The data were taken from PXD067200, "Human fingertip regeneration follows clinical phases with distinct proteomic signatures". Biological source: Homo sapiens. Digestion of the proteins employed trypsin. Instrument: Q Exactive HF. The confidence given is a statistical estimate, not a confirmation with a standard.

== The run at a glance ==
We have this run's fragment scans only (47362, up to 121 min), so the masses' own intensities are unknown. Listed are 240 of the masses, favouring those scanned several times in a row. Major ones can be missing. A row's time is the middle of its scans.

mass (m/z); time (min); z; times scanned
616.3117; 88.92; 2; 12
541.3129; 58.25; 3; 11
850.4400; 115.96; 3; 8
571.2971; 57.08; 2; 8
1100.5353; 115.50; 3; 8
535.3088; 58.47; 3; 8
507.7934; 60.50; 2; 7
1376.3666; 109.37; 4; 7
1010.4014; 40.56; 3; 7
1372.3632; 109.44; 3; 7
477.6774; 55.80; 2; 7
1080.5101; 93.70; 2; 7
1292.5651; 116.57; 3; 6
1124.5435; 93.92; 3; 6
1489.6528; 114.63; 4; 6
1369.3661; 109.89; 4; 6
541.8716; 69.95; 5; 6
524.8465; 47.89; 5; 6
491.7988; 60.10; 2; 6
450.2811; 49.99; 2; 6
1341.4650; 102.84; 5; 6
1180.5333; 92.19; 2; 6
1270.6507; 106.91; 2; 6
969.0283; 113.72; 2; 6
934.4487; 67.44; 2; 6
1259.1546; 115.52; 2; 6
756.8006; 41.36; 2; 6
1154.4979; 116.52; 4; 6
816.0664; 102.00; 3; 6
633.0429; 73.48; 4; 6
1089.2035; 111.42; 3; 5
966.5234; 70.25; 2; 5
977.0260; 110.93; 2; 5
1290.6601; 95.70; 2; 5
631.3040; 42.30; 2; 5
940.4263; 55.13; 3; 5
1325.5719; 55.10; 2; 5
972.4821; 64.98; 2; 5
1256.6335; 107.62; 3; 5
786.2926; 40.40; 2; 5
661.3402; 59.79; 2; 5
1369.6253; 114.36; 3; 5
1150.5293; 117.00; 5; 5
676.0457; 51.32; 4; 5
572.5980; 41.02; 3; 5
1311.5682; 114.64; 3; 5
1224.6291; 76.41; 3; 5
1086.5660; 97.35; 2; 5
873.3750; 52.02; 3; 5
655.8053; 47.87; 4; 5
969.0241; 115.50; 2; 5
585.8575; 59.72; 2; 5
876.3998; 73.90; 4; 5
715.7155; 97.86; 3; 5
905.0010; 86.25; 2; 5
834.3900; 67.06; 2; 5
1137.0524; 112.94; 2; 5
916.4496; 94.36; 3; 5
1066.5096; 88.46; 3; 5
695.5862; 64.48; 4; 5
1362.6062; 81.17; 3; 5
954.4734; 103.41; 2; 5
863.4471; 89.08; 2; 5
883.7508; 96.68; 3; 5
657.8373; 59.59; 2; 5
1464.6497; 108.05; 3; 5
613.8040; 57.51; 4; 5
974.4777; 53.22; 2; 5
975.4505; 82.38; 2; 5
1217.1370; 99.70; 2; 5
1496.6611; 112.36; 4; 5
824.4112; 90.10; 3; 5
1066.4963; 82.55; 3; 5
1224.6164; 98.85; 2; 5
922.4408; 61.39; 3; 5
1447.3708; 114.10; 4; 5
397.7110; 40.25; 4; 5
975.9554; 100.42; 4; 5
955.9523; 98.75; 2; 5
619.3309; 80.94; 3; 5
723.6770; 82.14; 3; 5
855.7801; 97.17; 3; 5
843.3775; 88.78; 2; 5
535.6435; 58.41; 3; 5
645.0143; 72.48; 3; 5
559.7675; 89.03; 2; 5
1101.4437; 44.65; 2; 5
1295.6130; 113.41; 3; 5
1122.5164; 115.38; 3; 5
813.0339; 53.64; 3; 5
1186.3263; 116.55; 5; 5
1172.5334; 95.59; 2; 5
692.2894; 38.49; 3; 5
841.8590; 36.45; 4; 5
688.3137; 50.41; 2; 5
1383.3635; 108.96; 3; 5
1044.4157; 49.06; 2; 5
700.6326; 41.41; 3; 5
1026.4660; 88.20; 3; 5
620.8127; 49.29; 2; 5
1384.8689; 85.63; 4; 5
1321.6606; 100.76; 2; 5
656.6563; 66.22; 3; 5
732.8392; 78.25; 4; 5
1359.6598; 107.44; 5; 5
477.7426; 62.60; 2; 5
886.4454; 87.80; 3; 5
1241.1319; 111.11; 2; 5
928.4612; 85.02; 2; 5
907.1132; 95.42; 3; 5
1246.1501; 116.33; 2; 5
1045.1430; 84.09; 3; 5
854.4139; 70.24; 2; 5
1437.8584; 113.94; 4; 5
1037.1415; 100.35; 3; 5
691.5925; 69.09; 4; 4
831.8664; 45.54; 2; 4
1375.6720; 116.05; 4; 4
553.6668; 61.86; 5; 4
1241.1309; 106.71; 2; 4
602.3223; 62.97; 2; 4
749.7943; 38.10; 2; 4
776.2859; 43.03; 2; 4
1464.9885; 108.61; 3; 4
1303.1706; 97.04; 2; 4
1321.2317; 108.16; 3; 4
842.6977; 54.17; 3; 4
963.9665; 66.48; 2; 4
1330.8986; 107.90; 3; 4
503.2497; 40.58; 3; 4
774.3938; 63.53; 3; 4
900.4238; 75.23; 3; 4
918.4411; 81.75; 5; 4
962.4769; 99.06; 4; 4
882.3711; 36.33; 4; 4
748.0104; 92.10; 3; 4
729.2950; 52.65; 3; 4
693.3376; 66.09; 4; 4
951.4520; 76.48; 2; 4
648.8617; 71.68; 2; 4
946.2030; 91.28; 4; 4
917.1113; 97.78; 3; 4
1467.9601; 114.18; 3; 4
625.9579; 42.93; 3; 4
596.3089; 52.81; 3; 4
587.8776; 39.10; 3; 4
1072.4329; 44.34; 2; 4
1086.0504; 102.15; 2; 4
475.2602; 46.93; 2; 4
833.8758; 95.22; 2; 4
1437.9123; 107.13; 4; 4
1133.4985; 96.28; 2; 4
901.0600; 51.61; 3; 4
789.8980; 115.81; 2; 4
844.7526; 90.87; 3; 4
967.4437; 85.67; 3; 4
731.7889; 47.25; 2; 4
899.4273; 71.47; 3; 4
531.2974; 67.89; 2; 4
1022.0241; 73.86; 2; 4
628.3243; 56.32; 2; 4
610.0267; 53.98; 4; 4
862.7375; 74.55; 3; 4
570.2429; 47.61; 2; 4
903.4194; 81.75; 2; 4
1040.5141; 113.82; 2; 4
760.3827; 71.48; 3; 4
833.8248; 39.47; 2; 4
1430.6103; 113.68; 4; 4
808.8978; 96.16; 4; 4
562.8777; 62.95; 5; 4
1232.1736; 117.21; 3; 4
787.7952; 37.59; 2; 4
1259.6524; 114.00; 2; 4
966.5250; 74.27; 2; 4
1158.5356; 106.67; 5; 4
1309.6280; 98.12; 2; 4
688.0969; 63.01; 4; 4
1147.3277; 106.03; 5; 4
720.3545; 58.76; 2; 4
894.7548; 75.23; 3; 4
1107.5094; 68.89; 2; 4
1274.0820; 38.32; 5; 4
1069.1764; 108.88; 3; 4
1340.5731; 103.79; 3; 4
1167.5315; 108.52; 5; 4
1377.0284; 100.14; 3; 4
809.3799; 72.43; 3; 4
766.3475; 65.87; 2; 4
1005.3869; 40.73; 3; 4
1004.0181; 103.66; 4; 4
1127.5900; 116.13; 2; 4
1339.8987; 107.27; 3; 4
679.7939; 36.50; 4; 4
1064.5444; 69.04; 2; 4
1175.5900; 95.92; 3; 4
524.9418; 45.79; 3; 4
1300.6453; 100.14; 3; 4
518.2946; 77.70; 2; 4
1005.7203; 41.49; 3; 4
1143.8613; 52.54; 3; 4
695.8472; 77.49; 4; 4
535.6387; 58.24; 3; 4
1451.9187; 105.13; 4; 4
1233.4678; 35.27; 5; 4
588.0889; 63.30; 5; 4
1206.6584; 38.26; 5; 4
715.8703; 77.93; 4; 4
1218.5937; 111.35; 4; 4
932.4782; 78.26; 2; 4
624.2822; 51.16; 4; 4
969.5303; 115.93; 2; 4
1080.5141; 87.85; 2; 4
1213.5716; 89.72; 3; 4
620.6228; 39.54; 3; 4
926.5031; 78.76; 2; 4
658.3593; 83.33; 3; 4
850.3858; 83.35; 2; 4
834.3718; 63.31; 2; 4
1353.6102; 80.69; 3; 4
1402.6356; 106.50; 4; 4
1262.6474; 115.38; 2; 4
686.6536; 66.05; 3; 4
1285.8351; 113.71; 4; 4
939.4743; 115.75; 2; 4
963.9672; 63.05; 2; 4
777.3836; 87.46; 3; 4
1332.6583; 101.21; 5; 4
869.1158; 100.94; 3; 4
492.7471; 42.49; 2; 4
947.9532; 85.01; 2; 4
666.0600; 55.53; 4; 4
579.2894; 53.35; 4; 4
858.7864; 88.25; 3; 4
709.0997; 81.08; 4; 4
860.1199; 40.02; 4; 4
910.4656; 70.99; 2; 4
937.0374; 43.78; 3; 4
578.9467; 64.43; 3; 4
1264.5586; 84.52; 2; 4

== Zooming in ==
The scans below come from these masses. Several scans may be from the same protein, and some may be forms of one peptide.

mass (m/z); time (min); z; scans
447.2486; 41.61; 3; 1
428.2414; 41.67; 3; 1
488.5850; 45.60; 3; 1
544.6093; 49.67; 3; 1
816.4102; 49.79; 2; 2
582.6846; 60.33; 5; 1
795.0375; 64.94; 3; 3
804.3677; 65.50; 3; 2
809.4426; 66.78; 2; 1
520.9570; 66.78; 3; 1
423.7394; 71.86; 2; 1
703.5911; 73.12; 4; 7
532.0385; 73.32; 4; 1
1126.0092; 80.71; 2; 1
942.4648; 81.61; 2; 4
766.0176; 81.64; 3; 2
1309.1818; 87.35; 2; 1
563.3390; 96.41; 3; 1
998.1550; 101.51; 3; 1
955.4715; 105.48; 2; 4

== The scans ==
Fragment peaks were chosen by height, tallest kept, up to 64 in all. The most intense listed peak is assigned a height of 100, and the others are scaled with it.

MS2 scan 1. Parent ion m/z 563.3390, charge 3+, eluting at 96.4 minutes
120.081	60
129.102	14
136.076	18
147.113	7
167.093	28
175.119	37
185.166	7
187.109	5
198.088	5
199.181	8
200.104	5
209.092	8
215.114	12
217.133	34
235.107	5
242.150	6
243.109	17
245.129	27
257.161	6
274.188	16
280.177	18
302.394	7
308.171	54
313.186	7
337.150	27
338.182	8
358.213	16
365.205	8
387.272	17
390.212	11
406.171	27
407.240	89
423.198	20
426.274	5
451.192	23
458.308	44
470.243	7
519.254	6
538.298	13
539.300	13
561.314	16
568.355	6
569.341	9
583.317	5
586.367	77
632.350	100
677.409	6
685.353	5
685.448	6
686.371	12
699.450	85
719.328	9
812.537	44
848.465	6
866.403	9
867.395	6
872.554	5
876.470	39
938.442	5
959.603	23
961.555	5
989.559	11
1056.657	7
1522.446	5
Shortlist:
1. H(+57.02)LVPGAPFLLQALVR | 50%
2. (+57.02)-HLVPGAPFLLQALVR | 25%
3. something unlisted | 25%
Fragment assignments for the leading candidate:
175.12,y1
274.19,y2
387.27,y3
458.31,y4
586.37,y5
699.45,y6
812.54,y7
959.60,y8
1056.66,y9
308.17,b2
407.24,b3
561.31,b5
632.35,b6
365.21,b7++
876.47,b8
989.56,b9
257.16,y2-NH3
569.34,y5-NH3
167.09,a1
280.18,a2
961.56,a9
200.10,int QA
217.13,int PF-CO
242.15,int LQ
245.13,int PF
313.19,int LQA
358.21,int PFL
426.27,int LLQA
470.24,int PGAPF
120.08,imm(F)

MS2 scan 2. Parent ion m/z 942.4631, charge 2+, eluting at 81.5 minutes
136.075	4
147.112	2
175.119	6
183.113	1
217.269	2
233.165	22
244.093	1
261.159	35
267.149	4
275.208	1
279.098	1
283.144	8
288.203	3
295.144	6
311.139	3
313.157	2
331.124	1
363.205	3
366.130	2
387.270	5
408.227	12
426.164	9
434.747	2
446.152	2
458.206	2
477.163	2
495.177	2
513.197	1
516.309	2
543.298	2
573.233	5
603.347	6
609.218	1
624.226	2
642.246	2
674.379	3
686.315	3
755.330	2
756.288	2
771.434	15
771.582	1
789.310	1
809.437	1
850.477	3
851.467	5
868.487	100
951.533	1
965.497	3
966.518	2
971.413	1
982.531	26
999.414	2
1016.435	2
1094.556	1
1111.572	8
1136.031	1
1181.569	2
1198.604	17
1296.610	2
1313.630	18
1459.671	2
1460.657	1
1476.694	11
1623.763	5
Shortlist:
1. IFFYDSENPPASEVLR | 99%
Fragment assignments:
175.12,y1
288.20,y2
387.27,y3
516.31,y4
603.35,y5
674.38,y6
771.43,y7
868.49,y8
434.75,y8++
982.53,y9
1111.57,y10
1198.60,y11
1313.63,y12
1476.69,y13
1623.76,y14
261.16,b2
408.23,b3
686.32,b5
1016.44,b8
850.48,y8-H2O
851.47,y8-NH3
965.50,y9-NH3
1094.56,y10-NH3
1181.57,y11-NH3
1296.61,y12-NH3
1459.67,y13-NH3
999.41,b8-NH3
233.17,a2
244.09,int EN
267.15,int FF-CO
279.10,int YD
283.14,int FY-CO
295.14,int FF
311.14,int FY
331.12,int SEN
366.13,int YDS
426.16,int FYD
446.15,int DSEN
458.21,int FFY
513.20,int FYDS
573.23,int FFYD
136.08,imm(Y)

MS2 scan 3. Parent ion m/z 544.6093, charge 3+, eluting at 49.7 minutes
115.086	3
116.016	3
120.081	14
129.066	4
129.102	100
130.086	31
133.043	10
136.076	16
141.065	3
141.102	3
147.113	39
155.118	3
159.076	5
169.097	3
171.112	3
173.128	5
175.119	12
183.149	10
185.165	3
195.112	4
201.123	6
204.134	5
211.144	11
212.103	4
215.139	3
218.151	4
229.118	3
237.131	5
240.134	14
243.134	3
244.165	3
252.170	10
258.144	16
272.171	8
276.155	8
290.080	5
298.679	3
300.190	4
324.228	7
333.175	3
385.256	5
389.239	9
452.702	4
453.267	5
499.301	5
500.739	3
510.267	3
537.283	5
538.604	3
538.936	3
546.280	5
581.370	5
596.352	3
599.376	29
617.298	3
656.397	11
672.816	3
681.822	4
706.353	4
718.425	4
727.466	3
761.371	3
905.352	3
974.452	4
Shortlist:
1. KELEQMC(+57.02)NPIIT(+27.99)K | 40%
2. something unlisted | 60%
Fragment assignments:
147.11,y1
276.16,y2
389.24,y3
599.38,y5
300.19,y5++
258.14,b2
129.10,y1-H2O
130.09,y1-NH3
581.37,y5-H2O
240.13,b2-H2O
538.60,precursor-H2O+++
538.94,precursor-NH3+++
324.23,int PII
453.27,int PIIT(+27.99)
133.04,imm(C(cam))

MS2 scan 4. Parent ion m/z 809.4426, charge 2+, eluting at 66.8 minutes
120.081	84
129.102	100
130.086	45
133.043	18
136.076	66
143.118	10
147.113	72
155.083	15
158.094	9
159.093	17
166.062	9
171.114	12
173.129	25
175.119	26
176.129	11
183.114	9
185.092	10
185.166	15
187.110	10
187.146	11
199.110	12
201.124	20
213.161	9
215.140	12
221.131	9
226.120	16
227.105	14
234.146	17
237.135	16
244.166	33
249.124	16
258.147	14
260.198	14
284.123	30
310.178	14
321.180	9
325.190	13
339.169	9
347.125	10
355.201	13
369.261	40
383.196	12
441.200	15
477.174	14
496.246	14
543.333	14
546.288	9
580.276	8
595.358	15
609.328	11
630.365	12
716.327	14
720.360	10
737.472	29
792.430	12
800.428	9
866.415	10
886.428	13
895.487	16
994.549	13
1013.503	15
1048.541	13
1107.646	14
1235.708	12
Shortlist:
1. GPEVQLVAH(+57.02)SPWLK | 75%
2. something unlisted | 25%
Fragment assignments:
147.11,y1
260.20,y2
543.33,y4
630.37,y5
895.49,y7
994.55,y8
1107.65,y9
1235.71,y10
155.08,b2
284.12,b3
383.20,b4
129.10,y1-H2O
130.09,y1-NH3
355.20,a4
800.43,precursor-H2O++
159.09,imm(W)

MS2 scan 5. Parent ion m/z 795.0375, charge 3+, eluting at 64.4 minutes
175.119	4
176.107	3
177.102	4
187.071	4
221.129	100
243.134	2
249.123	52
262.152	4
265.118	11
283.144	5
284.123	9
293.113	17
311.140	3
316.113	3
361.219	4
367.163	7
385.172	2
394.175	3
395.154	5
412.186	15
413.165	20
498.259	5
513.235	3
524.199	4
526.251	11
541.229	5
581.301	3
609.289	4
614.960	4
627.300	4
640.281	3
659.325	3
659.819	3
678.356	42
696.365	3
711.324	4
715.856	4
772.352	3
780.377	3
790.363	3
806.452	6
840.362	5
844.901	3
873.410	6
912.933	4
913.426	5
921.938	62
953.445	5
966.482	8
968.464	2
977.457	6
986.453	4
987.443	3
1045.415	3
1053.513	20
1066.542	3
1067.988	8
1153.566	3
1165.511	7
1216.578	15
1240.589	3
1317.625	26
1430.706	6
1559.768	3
Shortlist:
1. TFYEPGEEITYSC(+57.02)KPGYVSR | 99%
Fragment assignments:
175.12,y1
262.15,y2
361.22,y3
581.30,y5
678.36,y6
806.45,y7
966.48,y8
1053.51,y9
1216.58,y10
1317.63,y11
1430.71,y12
715.86,y12++
780.38,y13++
844.90,y14++
873.41,y15++
921.94,y16++
986.45,y17++
1067.99,y18++
249.12,b2
412.19,b3
541.23,b4
912.93,y16-H2O++
913.43,y16-NH3++
977.46,y17-H2O++
394.18,b3-H2O
221.13,a2
513.24,a4
187.07,int GE
243.13,int EI
265.12,int TY
283.14,int FY-CO
284.12,int EPG
293.11,int YE
311.14,int FY
316.11,int GEE
413.17,int EPGE
526.25,int PGEEI
627.30,int PGEEIT

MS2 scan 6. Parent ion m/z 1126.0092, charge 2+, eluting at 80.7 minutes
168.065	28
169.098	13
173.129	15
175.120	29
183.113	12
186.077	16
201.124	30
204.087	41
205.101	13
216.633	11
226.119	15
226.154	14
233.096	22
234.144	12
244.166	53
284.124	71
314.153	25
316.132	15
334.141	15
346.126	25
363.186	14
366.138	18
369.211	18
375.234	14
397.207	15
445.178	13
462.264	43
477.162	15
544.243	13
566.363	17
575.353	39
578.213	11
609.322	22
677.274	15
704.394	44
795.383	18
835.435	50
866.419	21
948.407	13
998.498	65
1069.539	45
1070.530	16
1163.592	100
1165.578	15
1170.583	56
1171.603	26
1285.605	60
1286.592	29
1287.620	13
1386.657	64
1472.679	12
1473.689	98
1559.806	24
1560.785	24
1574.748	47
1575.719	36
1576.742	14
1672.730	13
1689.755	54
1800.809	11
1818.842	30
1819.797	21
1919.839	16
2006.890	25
Shortlist:
1. VTMTEDTSTDTAYMELSSLR | 99%
Fragment assignments:
175.12,y1
375.23,y3
462.26,y4
575.35,y5
704.39,y6
835.44,y7
998.50,y8
1069.54,y9
1170.58,y10
1285.61,y11
1386.66,y12
1473.69,y13
1574.75,y14
1689.76,y15
1818.84,y16
1919.84,y17
201.12,b2
677.27,b6
1672.73,y15-NH3
1800.81,y16-H2O
183.11,b2-H2O
314.15,b3-H2O
544.24,b5-H2O
948.41,b9-H2O
173.13,a2
205.10,int TM-CO
233.10,int TM
316.13,int TMT-H2O
334.14,int TMT
346.13,int TED
477.16,int MTED

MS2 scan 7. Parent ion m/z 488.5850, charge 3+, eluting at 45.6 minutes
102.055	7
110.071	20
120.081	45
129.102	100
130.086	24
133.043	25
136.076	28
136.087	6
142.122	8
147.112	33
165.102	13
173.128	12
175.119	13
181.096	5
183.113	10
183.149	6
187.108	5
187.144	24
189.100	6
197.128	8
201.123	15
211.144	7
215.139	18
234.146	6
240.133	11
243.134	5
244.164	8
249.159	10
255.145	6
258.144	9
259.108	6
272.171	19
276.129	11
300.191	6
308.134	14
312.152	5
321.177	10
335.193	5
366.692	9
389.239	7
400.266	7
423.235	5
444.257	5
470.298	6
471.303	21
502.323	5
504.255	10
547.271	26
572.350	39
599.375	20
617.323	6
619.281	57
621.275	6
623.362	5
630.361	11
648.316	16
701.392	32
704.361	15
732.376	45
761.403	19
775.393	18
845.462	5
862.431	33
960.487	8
Shortlist: no peptide assigned

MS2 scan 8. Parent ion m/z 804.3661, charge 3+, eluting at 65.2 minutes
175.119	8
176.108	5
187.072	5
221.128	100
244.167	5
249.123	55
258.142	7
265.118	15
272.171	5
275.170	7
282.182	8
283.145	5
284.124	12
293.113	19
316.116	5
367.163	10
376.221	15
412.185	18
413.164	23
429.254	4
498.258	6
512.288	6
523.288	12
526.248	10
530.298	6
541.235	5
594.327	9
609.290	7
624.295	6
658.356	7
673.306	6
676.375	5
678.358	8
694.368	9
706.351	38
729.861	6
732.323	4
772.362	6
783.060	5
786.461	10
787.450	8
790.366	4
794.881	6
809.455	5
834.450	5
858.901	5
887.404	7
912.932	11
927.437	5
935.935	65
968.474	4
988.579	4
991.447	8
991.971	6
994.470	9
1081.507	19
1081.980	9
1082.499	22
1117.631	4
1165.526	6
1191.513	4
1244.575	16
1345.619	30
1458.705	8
Against scan 5, the neutral mass is about 27.99 Da heavier. Recurring here: that scan's b2, b3, b4 and y1. Shifted by that mass: that scan's y5 to 609.29, y6 to 706.35, y7 to 834.45, y8 to 994.47, y9 to 1081.51.
Shortlist:
1. TFYEPGEEITYSC(+57.02)KPGYVS(+27.99)R | 85%
2. something unlisted | 15%
Fragment assignments:
175.12,y1
609.29,y5
706.35,y6
834.45,y7
994.47,y8
1081.51,y9
1244.58,y10
1345.62,y11
673.31,y11++
1458.71,y12
729.86,y12++
858.90,y14++
887.40,y15++
935.94,y16++
1081.98,y18++
249.12,b2
412.19,b3
541.24,b4
927.44,y16-NH3++
991.45,y17-H2O++
221.13,a2
187.07,int GE
265.12,int TY
284.12,int EPG
293.11,int YE
316.12,int GEE
413.16,int EPGE
526.25,int PGEEI

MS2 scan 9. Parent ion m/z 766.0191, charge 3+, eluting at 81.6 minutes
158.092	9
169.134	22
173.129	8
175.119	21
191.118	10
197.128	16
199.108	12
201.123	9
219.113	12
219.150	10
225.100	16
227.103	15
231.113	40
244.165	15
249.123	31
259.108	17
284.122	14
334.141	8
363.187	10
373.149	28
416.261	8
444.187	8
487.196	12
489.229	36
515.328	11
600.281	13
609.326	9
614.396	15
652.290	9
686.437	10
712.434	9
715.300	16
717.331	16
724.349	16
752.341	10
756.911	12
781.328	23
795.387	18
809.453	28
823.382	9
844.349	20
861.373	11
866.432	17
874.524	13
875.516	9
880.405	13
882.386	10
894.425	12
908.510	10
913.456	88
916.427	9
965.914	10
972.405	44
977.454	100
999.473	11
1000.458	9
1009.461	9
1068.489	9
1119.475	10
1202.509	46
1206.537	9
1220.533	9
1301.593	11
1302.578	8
Shortlist:
1. DSFHLDEQFTVPVEMM(+15.99)QAR | 55%
2. DSFHLDEQFTVPVEM(+15.99)MQAR | 40%
Fragment assignments for the leading candidate:
175.12,y1
652.29,y5
781.33,y6
880.41,y7
977.45,y8
489.23,y8++
487.20,b4
600.28,b5
715.30,b6
844.35,b7
972.41,b8
1119.48,b9
1220.53,b10
158.09,y1-NH3
717.33,y6-CH4SO
913.46,y8-CH4SO
1202.51,b10-H2O
1301.59,b11-H2O
1302.58,b11-NH3

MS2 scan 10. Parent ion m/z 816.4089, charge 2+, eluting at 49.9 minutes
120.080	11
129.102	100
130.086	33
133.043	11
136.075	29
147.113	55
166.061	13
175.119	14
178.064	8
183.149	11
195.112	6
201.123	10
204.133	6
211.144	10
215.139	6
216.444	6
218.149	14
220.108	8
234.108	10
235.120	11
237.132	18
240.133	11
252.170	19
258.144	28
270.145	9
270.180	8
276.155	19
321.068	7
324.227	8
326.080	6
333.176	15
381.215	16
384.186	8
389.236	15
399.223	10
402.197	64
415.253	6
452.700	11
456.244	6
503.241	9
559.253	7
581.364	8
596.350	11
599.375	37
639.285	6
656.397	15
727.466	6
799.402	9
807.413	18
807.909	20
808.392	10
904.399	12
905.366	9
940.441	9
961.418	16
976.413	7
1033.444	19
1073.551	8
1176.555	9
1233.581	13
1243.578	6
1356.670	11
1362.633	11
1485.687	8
Shortlist:
1. KELEQMC(+57.02)NPIIT(+27.99)K | 40%
2. something unlisted | 60%
Fragment assignments:
147.11,y1
276.16,y2
389.24,y3
599.38,y5
258.14,b2
1033.44,b8
1243.58,b10
1356.67,b11
129.10,y1-H2O
130.09,y1-NH3
581.36,y5-H2O
240.13,b2-H2O
324.23,int PII
133.04,imm(C(cam))

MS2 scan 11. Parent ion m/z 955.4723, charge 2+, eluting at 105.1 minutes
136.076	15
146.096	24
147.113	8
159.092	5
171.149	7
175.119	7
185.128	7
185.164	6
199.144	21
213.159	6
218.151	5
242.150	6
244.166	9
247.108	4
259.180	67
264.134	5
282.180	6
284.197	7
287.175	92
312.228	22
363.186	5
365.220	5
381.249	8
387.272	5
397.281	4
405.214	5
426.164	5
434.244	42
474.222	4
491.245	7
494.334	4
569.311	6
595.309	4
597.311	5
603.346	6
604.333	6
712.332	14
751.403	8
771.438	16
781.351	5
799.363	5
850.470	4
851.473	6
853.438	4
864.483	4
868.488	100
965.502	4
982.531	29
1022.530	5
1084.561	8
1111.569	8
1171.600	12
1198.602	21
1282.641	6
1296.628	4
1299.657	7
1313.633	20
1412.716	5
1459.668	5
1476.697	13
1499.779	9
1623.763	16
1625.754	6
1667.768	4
Against scan 2, the neutral mass is about 26.02 Da heavier. The peaks in common include that scan's y7, y8, y9, y10, y11, y12, y13 and y14. Shifted by that mass: scan 2's b2 to 287.18, b3 to 434.24, b5 to 712.33.
Shortlist:
1. (+26.02)-IFFYDSENPPASEVLR | 90%
Fragment assignments:
175.12,y1
387.27,y3
603.35,y5
771.44,y7
868.49,y8
982.53,y9
1111.57,y10
1198.60,y11
1313.63,y12
1476.70,y13
1623.76,y14
287.18,b2
434.24,b3
597.31,b4
712.33,b5
799.36,b6
850.47,y8-H2O
965.50,y9-NH3
1459.67,y13-NH3
781.35,b6-H2O
259.18,a2
569.31,a4
185.16,int VL-CO
213.16,int VL
426.16,int FYD
136.08,imm(Y)

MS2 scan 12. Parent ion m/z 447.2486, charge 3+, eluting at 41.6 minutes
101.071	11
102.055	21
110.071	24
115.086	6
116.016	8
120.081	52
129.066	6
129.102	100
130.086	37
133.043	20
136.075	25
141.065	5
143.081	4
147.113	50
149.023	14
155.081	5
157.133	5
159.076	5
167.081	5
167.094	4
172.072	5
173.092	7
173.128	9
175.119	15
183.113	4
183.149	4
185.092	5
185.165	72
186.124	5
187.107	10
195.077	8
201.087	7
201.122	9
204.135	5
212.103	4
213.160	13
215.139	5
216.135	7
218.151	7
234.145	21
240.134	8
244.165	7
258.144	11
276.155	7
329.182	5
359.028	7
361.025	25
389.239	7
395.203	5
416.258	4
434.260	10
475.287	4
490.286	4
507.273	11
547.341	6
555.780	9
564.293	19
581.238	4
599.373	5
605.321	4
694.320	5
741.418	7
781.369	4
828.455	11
Shortlist:
1. LVNGQSH(+57.02)ISLSK | 90%
Fragment assignments:
147.11,y1
234.15,y2
434.26,y4
547.34,y5
741.42,y6
828.46,y7
507.27,y9++
564.29,y10++
213.16,b2
129.10,y1-H2O
130.09,y1-NH3
216.14,y2-H2O
555.78,y10-NH3++
185.17,a2
395.20,int SH(+57.02)I
101.07,imm(Q)
110.07,imm(H)

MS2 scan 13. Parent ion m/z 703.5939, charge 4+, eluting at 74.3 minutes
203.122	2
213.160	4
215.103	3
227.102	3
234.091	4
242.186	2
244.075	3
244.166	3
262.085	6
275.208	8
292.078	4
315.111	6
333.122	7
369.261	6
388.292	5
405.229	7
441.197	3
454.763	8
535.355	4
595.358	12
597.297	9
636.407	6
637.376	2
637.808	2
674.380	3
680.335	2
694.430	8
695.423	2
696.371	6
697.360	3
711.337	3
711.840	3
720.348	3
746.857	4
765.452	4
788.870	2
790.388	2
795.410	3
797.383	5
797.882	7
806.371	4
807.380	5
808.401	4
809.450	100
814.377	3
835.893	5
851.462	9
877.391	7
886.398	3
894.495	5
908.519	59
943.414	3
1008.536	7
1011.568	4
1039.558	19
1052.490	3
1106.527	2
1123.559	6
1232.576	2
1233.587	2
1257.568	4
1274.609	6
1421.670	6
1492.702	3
Shortlist:
1. LSPQNGSPHYQVDLDGIPDLAN(+0.98)M(+15.99)RR with an M+1 precursor | 25%
2. something unlisted | 75%
Fragment assignments:
1274.61,y11
637.81,y11++
597.30,b6
1257.57,y11-NH3

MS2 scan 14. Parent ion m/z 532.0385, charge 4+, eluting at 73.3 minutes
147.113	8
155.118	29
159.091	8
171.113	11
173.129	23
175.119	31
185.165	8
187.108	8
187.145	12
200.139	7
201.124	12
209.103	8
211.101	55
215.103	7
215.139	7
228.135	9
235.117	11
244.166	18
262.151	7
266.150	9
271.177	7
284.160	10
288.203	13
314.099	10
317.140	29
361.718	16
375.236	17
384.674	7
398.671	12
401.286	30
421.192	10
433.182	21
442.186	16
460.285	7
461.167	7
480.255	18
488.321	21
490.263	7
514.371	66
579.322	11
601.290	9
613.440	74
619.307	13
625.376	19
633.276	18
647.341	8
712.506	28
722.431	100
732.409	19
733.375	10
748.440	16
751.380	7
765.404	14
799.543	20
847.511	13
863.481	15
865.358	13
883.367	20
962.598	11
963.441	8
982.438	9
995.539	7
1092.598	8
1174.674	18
Shortlist:
1. (+42.01)-LQQVLHAGSGPC(+57.02)LPHLLSR | 85%
2. something unlisted | 15%
Fragment assignments:
175.12,y1
262.15,y2
375.24,y3
488.32,y4
625.38,y5
722.43,y6
361.72,y6++
995.54,y8
1092.60,y9
647.34,y12++
751.38,y14++
284.16,b2
266.15,b2-H2O
480.26,b9-NH3++

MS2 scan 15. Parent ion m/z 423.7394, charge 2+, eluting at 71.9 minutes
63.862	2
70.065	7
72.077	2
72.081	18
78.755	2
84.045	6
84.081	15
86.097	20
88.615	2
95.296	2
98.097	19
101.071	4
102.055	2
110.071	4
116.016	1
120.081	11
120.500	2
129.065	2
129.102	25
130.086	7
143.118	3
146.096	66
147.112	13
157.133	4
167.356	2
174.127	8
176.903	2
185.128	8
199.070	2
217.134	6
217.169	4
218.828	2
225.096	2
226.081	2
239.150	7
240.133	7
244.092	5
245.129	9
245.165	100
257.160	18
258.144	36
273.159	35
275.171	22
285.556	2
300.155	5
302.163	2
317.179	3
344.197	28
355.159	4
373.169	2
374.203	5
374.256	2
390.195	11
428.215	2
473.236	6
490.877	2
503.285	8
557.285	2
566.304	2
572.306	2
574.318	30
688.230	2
Shortlist:
1. (+26.02)-VFALDQK | 85%
2. something unlisted | 15%
Fragment assignments:
147.11,y1
275.17,y2
390.20,y3
503.29,y4
574.32,y5
273.16,b2
344.20,b3
572.31,b5
129.10,y1-H2O
130.09,y1-NH3
257.16,y2-H2O
258.14,y2-NH3
373.17,y3-NH3
98.10,a1
245.17,a2
157.13,int AL-CO
185.13,int AL
244.09,int DQ
300.16,int ALD
428.22,int ALDQ
72.08,imm(V)
84.05,imm(Q-NH3)
84.08,imm(K-NH3)
86.10,imm(L/I)
101.07,imm(Q)
120.08,imm(F)

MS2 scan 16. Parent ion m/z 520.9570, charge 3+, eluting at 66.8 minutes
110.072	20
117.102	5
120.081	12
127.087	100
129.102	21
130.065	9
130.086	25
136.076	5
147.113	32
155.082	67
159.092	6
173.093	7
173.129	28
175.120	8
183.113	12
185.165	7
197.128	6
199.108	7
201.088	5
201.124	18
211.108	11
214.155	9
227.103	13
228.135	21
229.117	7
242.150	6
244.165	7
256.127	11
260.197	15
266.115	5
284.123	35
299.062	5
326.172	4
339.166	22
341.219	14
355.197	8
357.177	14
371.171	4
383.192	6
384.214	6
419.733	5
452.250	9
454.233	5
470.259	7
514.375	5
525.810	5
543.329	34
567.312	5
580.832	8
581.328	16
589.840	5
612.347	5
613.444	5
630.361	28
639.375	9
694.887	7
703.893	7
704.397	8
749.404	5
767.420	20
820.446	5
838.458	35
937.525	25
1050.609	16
Shortlist:
1. GPEVQLVAHSPWLK | 99%
Fragment assignments:
147.11,y1
260.20,y2
543.33,y4
630.36,y5
767.42,y6
384.21,y6++
838.46,y7
419.73,y7++
937.53,y8
1050.61,y9
525.81,y9++
589.84,y10++
639.38,y11++
703.89,y12++
155.08,b2
284.12,b3
383.19,b4
129.10,y1-H2O
130.09,y1-NH3
612.35,y5-H2O
749.40,y6-H2O
820.45,y7-H2O
580.83,y10-H2O++
581.33,y10-NH3++
694.89,y12-H2O++
266.12,b3-H2O
127.09,a2
256.13,a3
355.20,a4
199.11,int PE-CO
201.12,int EV-CO
211.11,int EV-H2O
214.16,int QL-CO
227.10,int PE
228.14,int VQ
229.12,int EV
242.15,int QL
326.17,int PEV
339.17,int EVQ-H2O
341.22,int VQL
357.18,int EVQ
371.17,int SPW
454.23,int PEVQ
470.26,int EVQL
567.31,int PEVQL
110.07,imm(H)
159.09,imm(W)
704.40,y12++ 13C

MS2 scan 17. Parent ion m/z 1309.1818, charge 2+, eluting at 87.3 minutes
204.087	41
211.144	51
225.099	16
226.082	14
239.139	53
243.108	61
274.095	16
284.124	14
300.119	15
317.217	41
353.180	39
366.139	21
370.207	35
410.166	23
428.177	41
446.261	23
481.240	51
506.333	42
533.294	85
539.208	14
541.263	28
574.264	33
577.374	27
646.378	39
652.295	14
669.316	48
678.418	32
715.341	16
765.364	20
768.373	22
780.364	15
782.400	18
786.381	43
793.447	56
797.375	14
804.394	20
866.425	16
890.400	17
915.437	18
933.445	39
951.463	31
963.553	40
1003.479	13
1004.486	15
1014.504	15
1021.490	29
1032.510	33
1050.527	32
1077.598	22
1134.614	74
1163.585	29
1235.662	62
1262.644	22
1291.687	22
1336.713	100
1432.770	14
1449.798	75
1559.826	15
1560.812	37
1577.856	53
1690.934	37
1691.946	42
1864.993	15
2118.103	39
Shortlist:
1. KADGSYAAWLSRGSSTWLTAFVLK with an M+2 precursor | 60%
2. something unlisted | 40%
Fragment assignments:
506.33,y4
577.37,y5
678.42,y6
1235.66,y11-NH3
1291.69,y12-H2O

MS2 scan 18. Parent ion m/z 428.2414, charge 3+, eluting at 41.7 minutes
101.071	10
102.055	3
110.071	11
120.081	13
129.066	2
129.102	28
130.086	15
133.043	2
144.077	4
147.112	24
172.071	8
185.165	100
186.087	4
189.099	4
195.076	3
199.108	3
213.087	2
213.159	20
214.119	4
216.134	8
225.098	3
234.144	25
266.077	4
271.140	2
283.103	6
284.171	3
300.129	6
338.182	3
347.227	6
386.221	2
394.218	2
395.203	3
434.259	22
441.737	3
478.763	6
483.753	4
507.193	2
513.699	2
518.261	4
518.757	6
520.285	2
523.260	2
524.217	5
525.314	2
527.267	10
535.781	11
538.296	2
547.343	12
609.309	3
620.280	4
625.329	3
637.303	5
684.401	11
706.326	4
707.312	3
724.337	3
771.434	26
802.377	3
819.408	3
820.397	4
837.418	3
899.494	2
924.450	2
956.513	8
Against scan 12, the neutral mass is about 57.02 Da lighter. Shared peaks include that scan's b2, y1, y2, y4 and y5. Moved by the same mass, divided by the ion's charge: that scan's y6 to 684.40, y7 to 771.43, y9++ to 478.76, y10++ to 535.78.
Shortlist:
1. LVNGQSHISLSK | 99%
Fragment assignments:
147.11,y1
234.14,y2
347.23,y3
434.26,y4
547.34,y5
684.40,y6
771.43,y7
386.22,y7++
899.49,y8
956.51,y9
478.76,y9++
535.78,y10++
213.16,b2
129.10,y1-H2O
130.09,y1-NH3
216.13,y2-H2O
441.74,y8-NH3++
527.27,y10-NH3++
185.17,a2
144.08,int NG-CO
172.07,int NG
186.09,int GQ
214.12,int VN
225.10,int SH
271.14,int VNG
300.13,int NGQ
338.18,int SHI
101.07,imm(Q)
110.07,imm(H)

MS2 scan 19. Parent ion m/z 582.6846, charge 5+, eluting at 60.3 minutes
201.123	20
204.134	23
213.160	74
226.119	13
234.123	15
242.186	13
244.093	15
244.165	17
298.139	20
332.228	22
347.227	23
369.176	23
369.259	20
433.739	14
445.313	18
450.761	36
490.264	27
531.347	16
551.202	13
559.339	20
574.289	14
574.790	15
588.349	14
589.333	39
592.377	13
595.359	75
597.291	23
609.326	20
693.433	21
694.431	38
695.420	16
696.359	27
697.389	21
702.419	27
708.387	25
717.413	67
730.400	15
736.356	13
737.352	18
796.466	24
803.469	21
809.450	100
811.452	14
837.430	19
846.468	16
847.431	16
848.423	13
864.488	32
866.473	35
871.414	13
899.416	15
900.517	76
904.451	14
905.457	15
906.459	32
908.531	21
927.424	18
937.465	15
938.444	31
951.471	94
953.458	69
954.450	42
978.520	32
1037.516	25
Shortlist:
1. VLNEEC(+57.02)DQNWYK(+42.05)AELNGKDGFIPK | 20%
2. VLNEEC(+57.02)DQNWYKAELNGK(+42.05)DGFIPK | 10%
3. something unlisted | 70%
Fragment assignments for the leading candidate:
244.17,y2
609.33,y11++
811.45,y14++
213.16,b2

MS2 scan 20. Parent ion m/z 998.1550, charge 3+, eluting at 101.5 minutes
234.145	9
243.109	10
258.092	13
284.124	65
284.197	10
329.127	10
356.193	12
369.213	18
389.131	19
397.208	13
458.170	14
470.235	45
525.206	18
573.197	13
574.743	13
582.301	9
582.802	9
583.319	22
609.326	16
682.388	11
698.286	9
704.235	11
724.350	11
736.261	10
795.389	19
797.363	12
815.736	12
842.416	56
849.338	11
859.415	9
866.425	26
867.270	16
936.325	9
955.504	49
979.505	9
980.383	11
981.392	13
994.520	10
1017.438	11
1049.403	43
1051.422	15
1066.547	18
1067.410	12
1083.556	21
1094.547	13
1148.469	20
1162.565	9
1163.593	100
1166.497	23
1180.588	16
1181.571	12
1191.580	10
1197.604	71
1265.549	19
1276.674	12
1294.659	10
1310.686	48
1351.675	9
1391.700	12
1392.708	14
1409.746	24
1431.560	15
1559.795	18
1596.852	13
Shortlist:
1. ELNARPMEVFM(+15.99)C(+57.02)SVLKRQGYGEGFR with an M+2 precursor | 35%
2. ELNARPM(+15.99)EVFMC(+57.02)SVLKRQGYGEGFR with an M+2 precursor | 20%
3. DGPMGNSGGNHVAVFWLC(+57.02)LLC(+57.02)RLGFSK | 5%
4. something unlisted | 40%
Fragment assignments for the leading candidate:
1197.60,y10
1310.69,y11
1409.75,y12
1180.59,y10-NH3
795.39,b7-NH3
1094.55,b18-H2O++

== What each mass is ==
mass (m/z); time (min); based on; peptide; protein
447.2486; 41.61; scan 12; LVNGQSH(+57.02)ISLSK; C4B (or a close relative)
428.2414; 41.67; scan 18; LVNGQSHISLSK; C4B (or a close relative)
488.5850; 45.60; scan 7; unknown; -
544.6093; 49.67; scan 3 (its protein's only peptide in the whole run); KELEQMC(+57.02)NPIIT(+27.99)K (only a guess); HSPA1L, if the peptide is right (rests on one peptide)
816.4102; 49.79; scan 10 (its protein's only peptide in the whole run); KELEQMC(+57.02)NPIIT(+27.99)K (only a guess); HSPA1L, if the peptide is right (rests on one peptide)
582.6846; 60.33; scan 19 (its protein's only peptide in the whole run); VLNEEC(+57.02)DQNWYK(+42.05)AELNGKDGFIPK (only a guess); GRB2, if the peptide is right (rests on one peptide)
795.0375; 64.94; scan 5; TFYEPGEEITYSC(+57.02)KPGYVSR; APOH
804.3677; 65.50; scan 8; TFYEPGEEITYSC(+57.02)KPGYVS(+27.99)R; APOH
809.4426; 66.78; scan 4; GPEVQLVAH(+57.02)SPWLK (uncertain); C4B (or a close relative), if the peptide is right
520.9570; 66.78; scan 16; GPEVQLVAHSPWLK; C4B (or a close relative)
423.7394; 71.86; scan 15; (+26.02)-VFALDQK; C4B (or a close relative)
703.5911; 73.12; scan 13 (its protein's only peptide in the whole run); LSPQNGSPHYQVDLDGIPDLAN(+0.98)M(+15.99)RR with an M+1 precursor (only a guess); DNAH9, if the peptide is right (rests on one peptide)
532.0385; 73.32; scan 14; (+42.01)-LQQVLHAGSGPC(+57.02)LPHLLSR; SERPINF2
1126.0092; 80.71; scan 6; VTMTEDTSTDTAYMELSSLR; IGHV1-24
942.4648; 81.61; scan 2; IFFYDSENPPASEVLR; PON1
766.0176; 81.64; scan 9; DSFHLDEQFTVPVEMM(+15.99)QAR (site uncertain); SERPINF2
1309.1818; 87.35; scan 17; KADGSYAAWLSRGSSTWLTAFVLK with an M+2 precursor (uncertain); C4B, if the peptide is right
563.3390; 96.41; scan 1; H(+57.02)LVPGAPFLLQALVR (only a guess); C4B (or a close relative), if the peptide is right
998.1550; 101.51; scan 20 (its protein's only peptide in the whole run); ELNARPMEVFM(+15.99)C(+57.02)SVLKRQGYGEGFR with an M+2 precursor (only a guess); SAR1A, if the peptide is right (rests on one peptide)
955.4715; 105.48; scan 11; (+26.02)-IFFYDSENPPASEVLR; PON1

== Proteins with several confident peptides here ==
- Scans 9 and 14: 2 peptides of Alpha-2-antiplasmin (SERPINF2, P08697). These scans cover residues 132-150 and 253-271 of its 491 residues.
- Scans 12, 15, 16 and 18: 3 peptides of Complement C4-B (C4B, P0C0L5). These scans cover residues 105-118, 160-166 and 305-316 of its 1744 residues. Each could also come from a close relative. Scans 1, 4 and 17 may belong here too.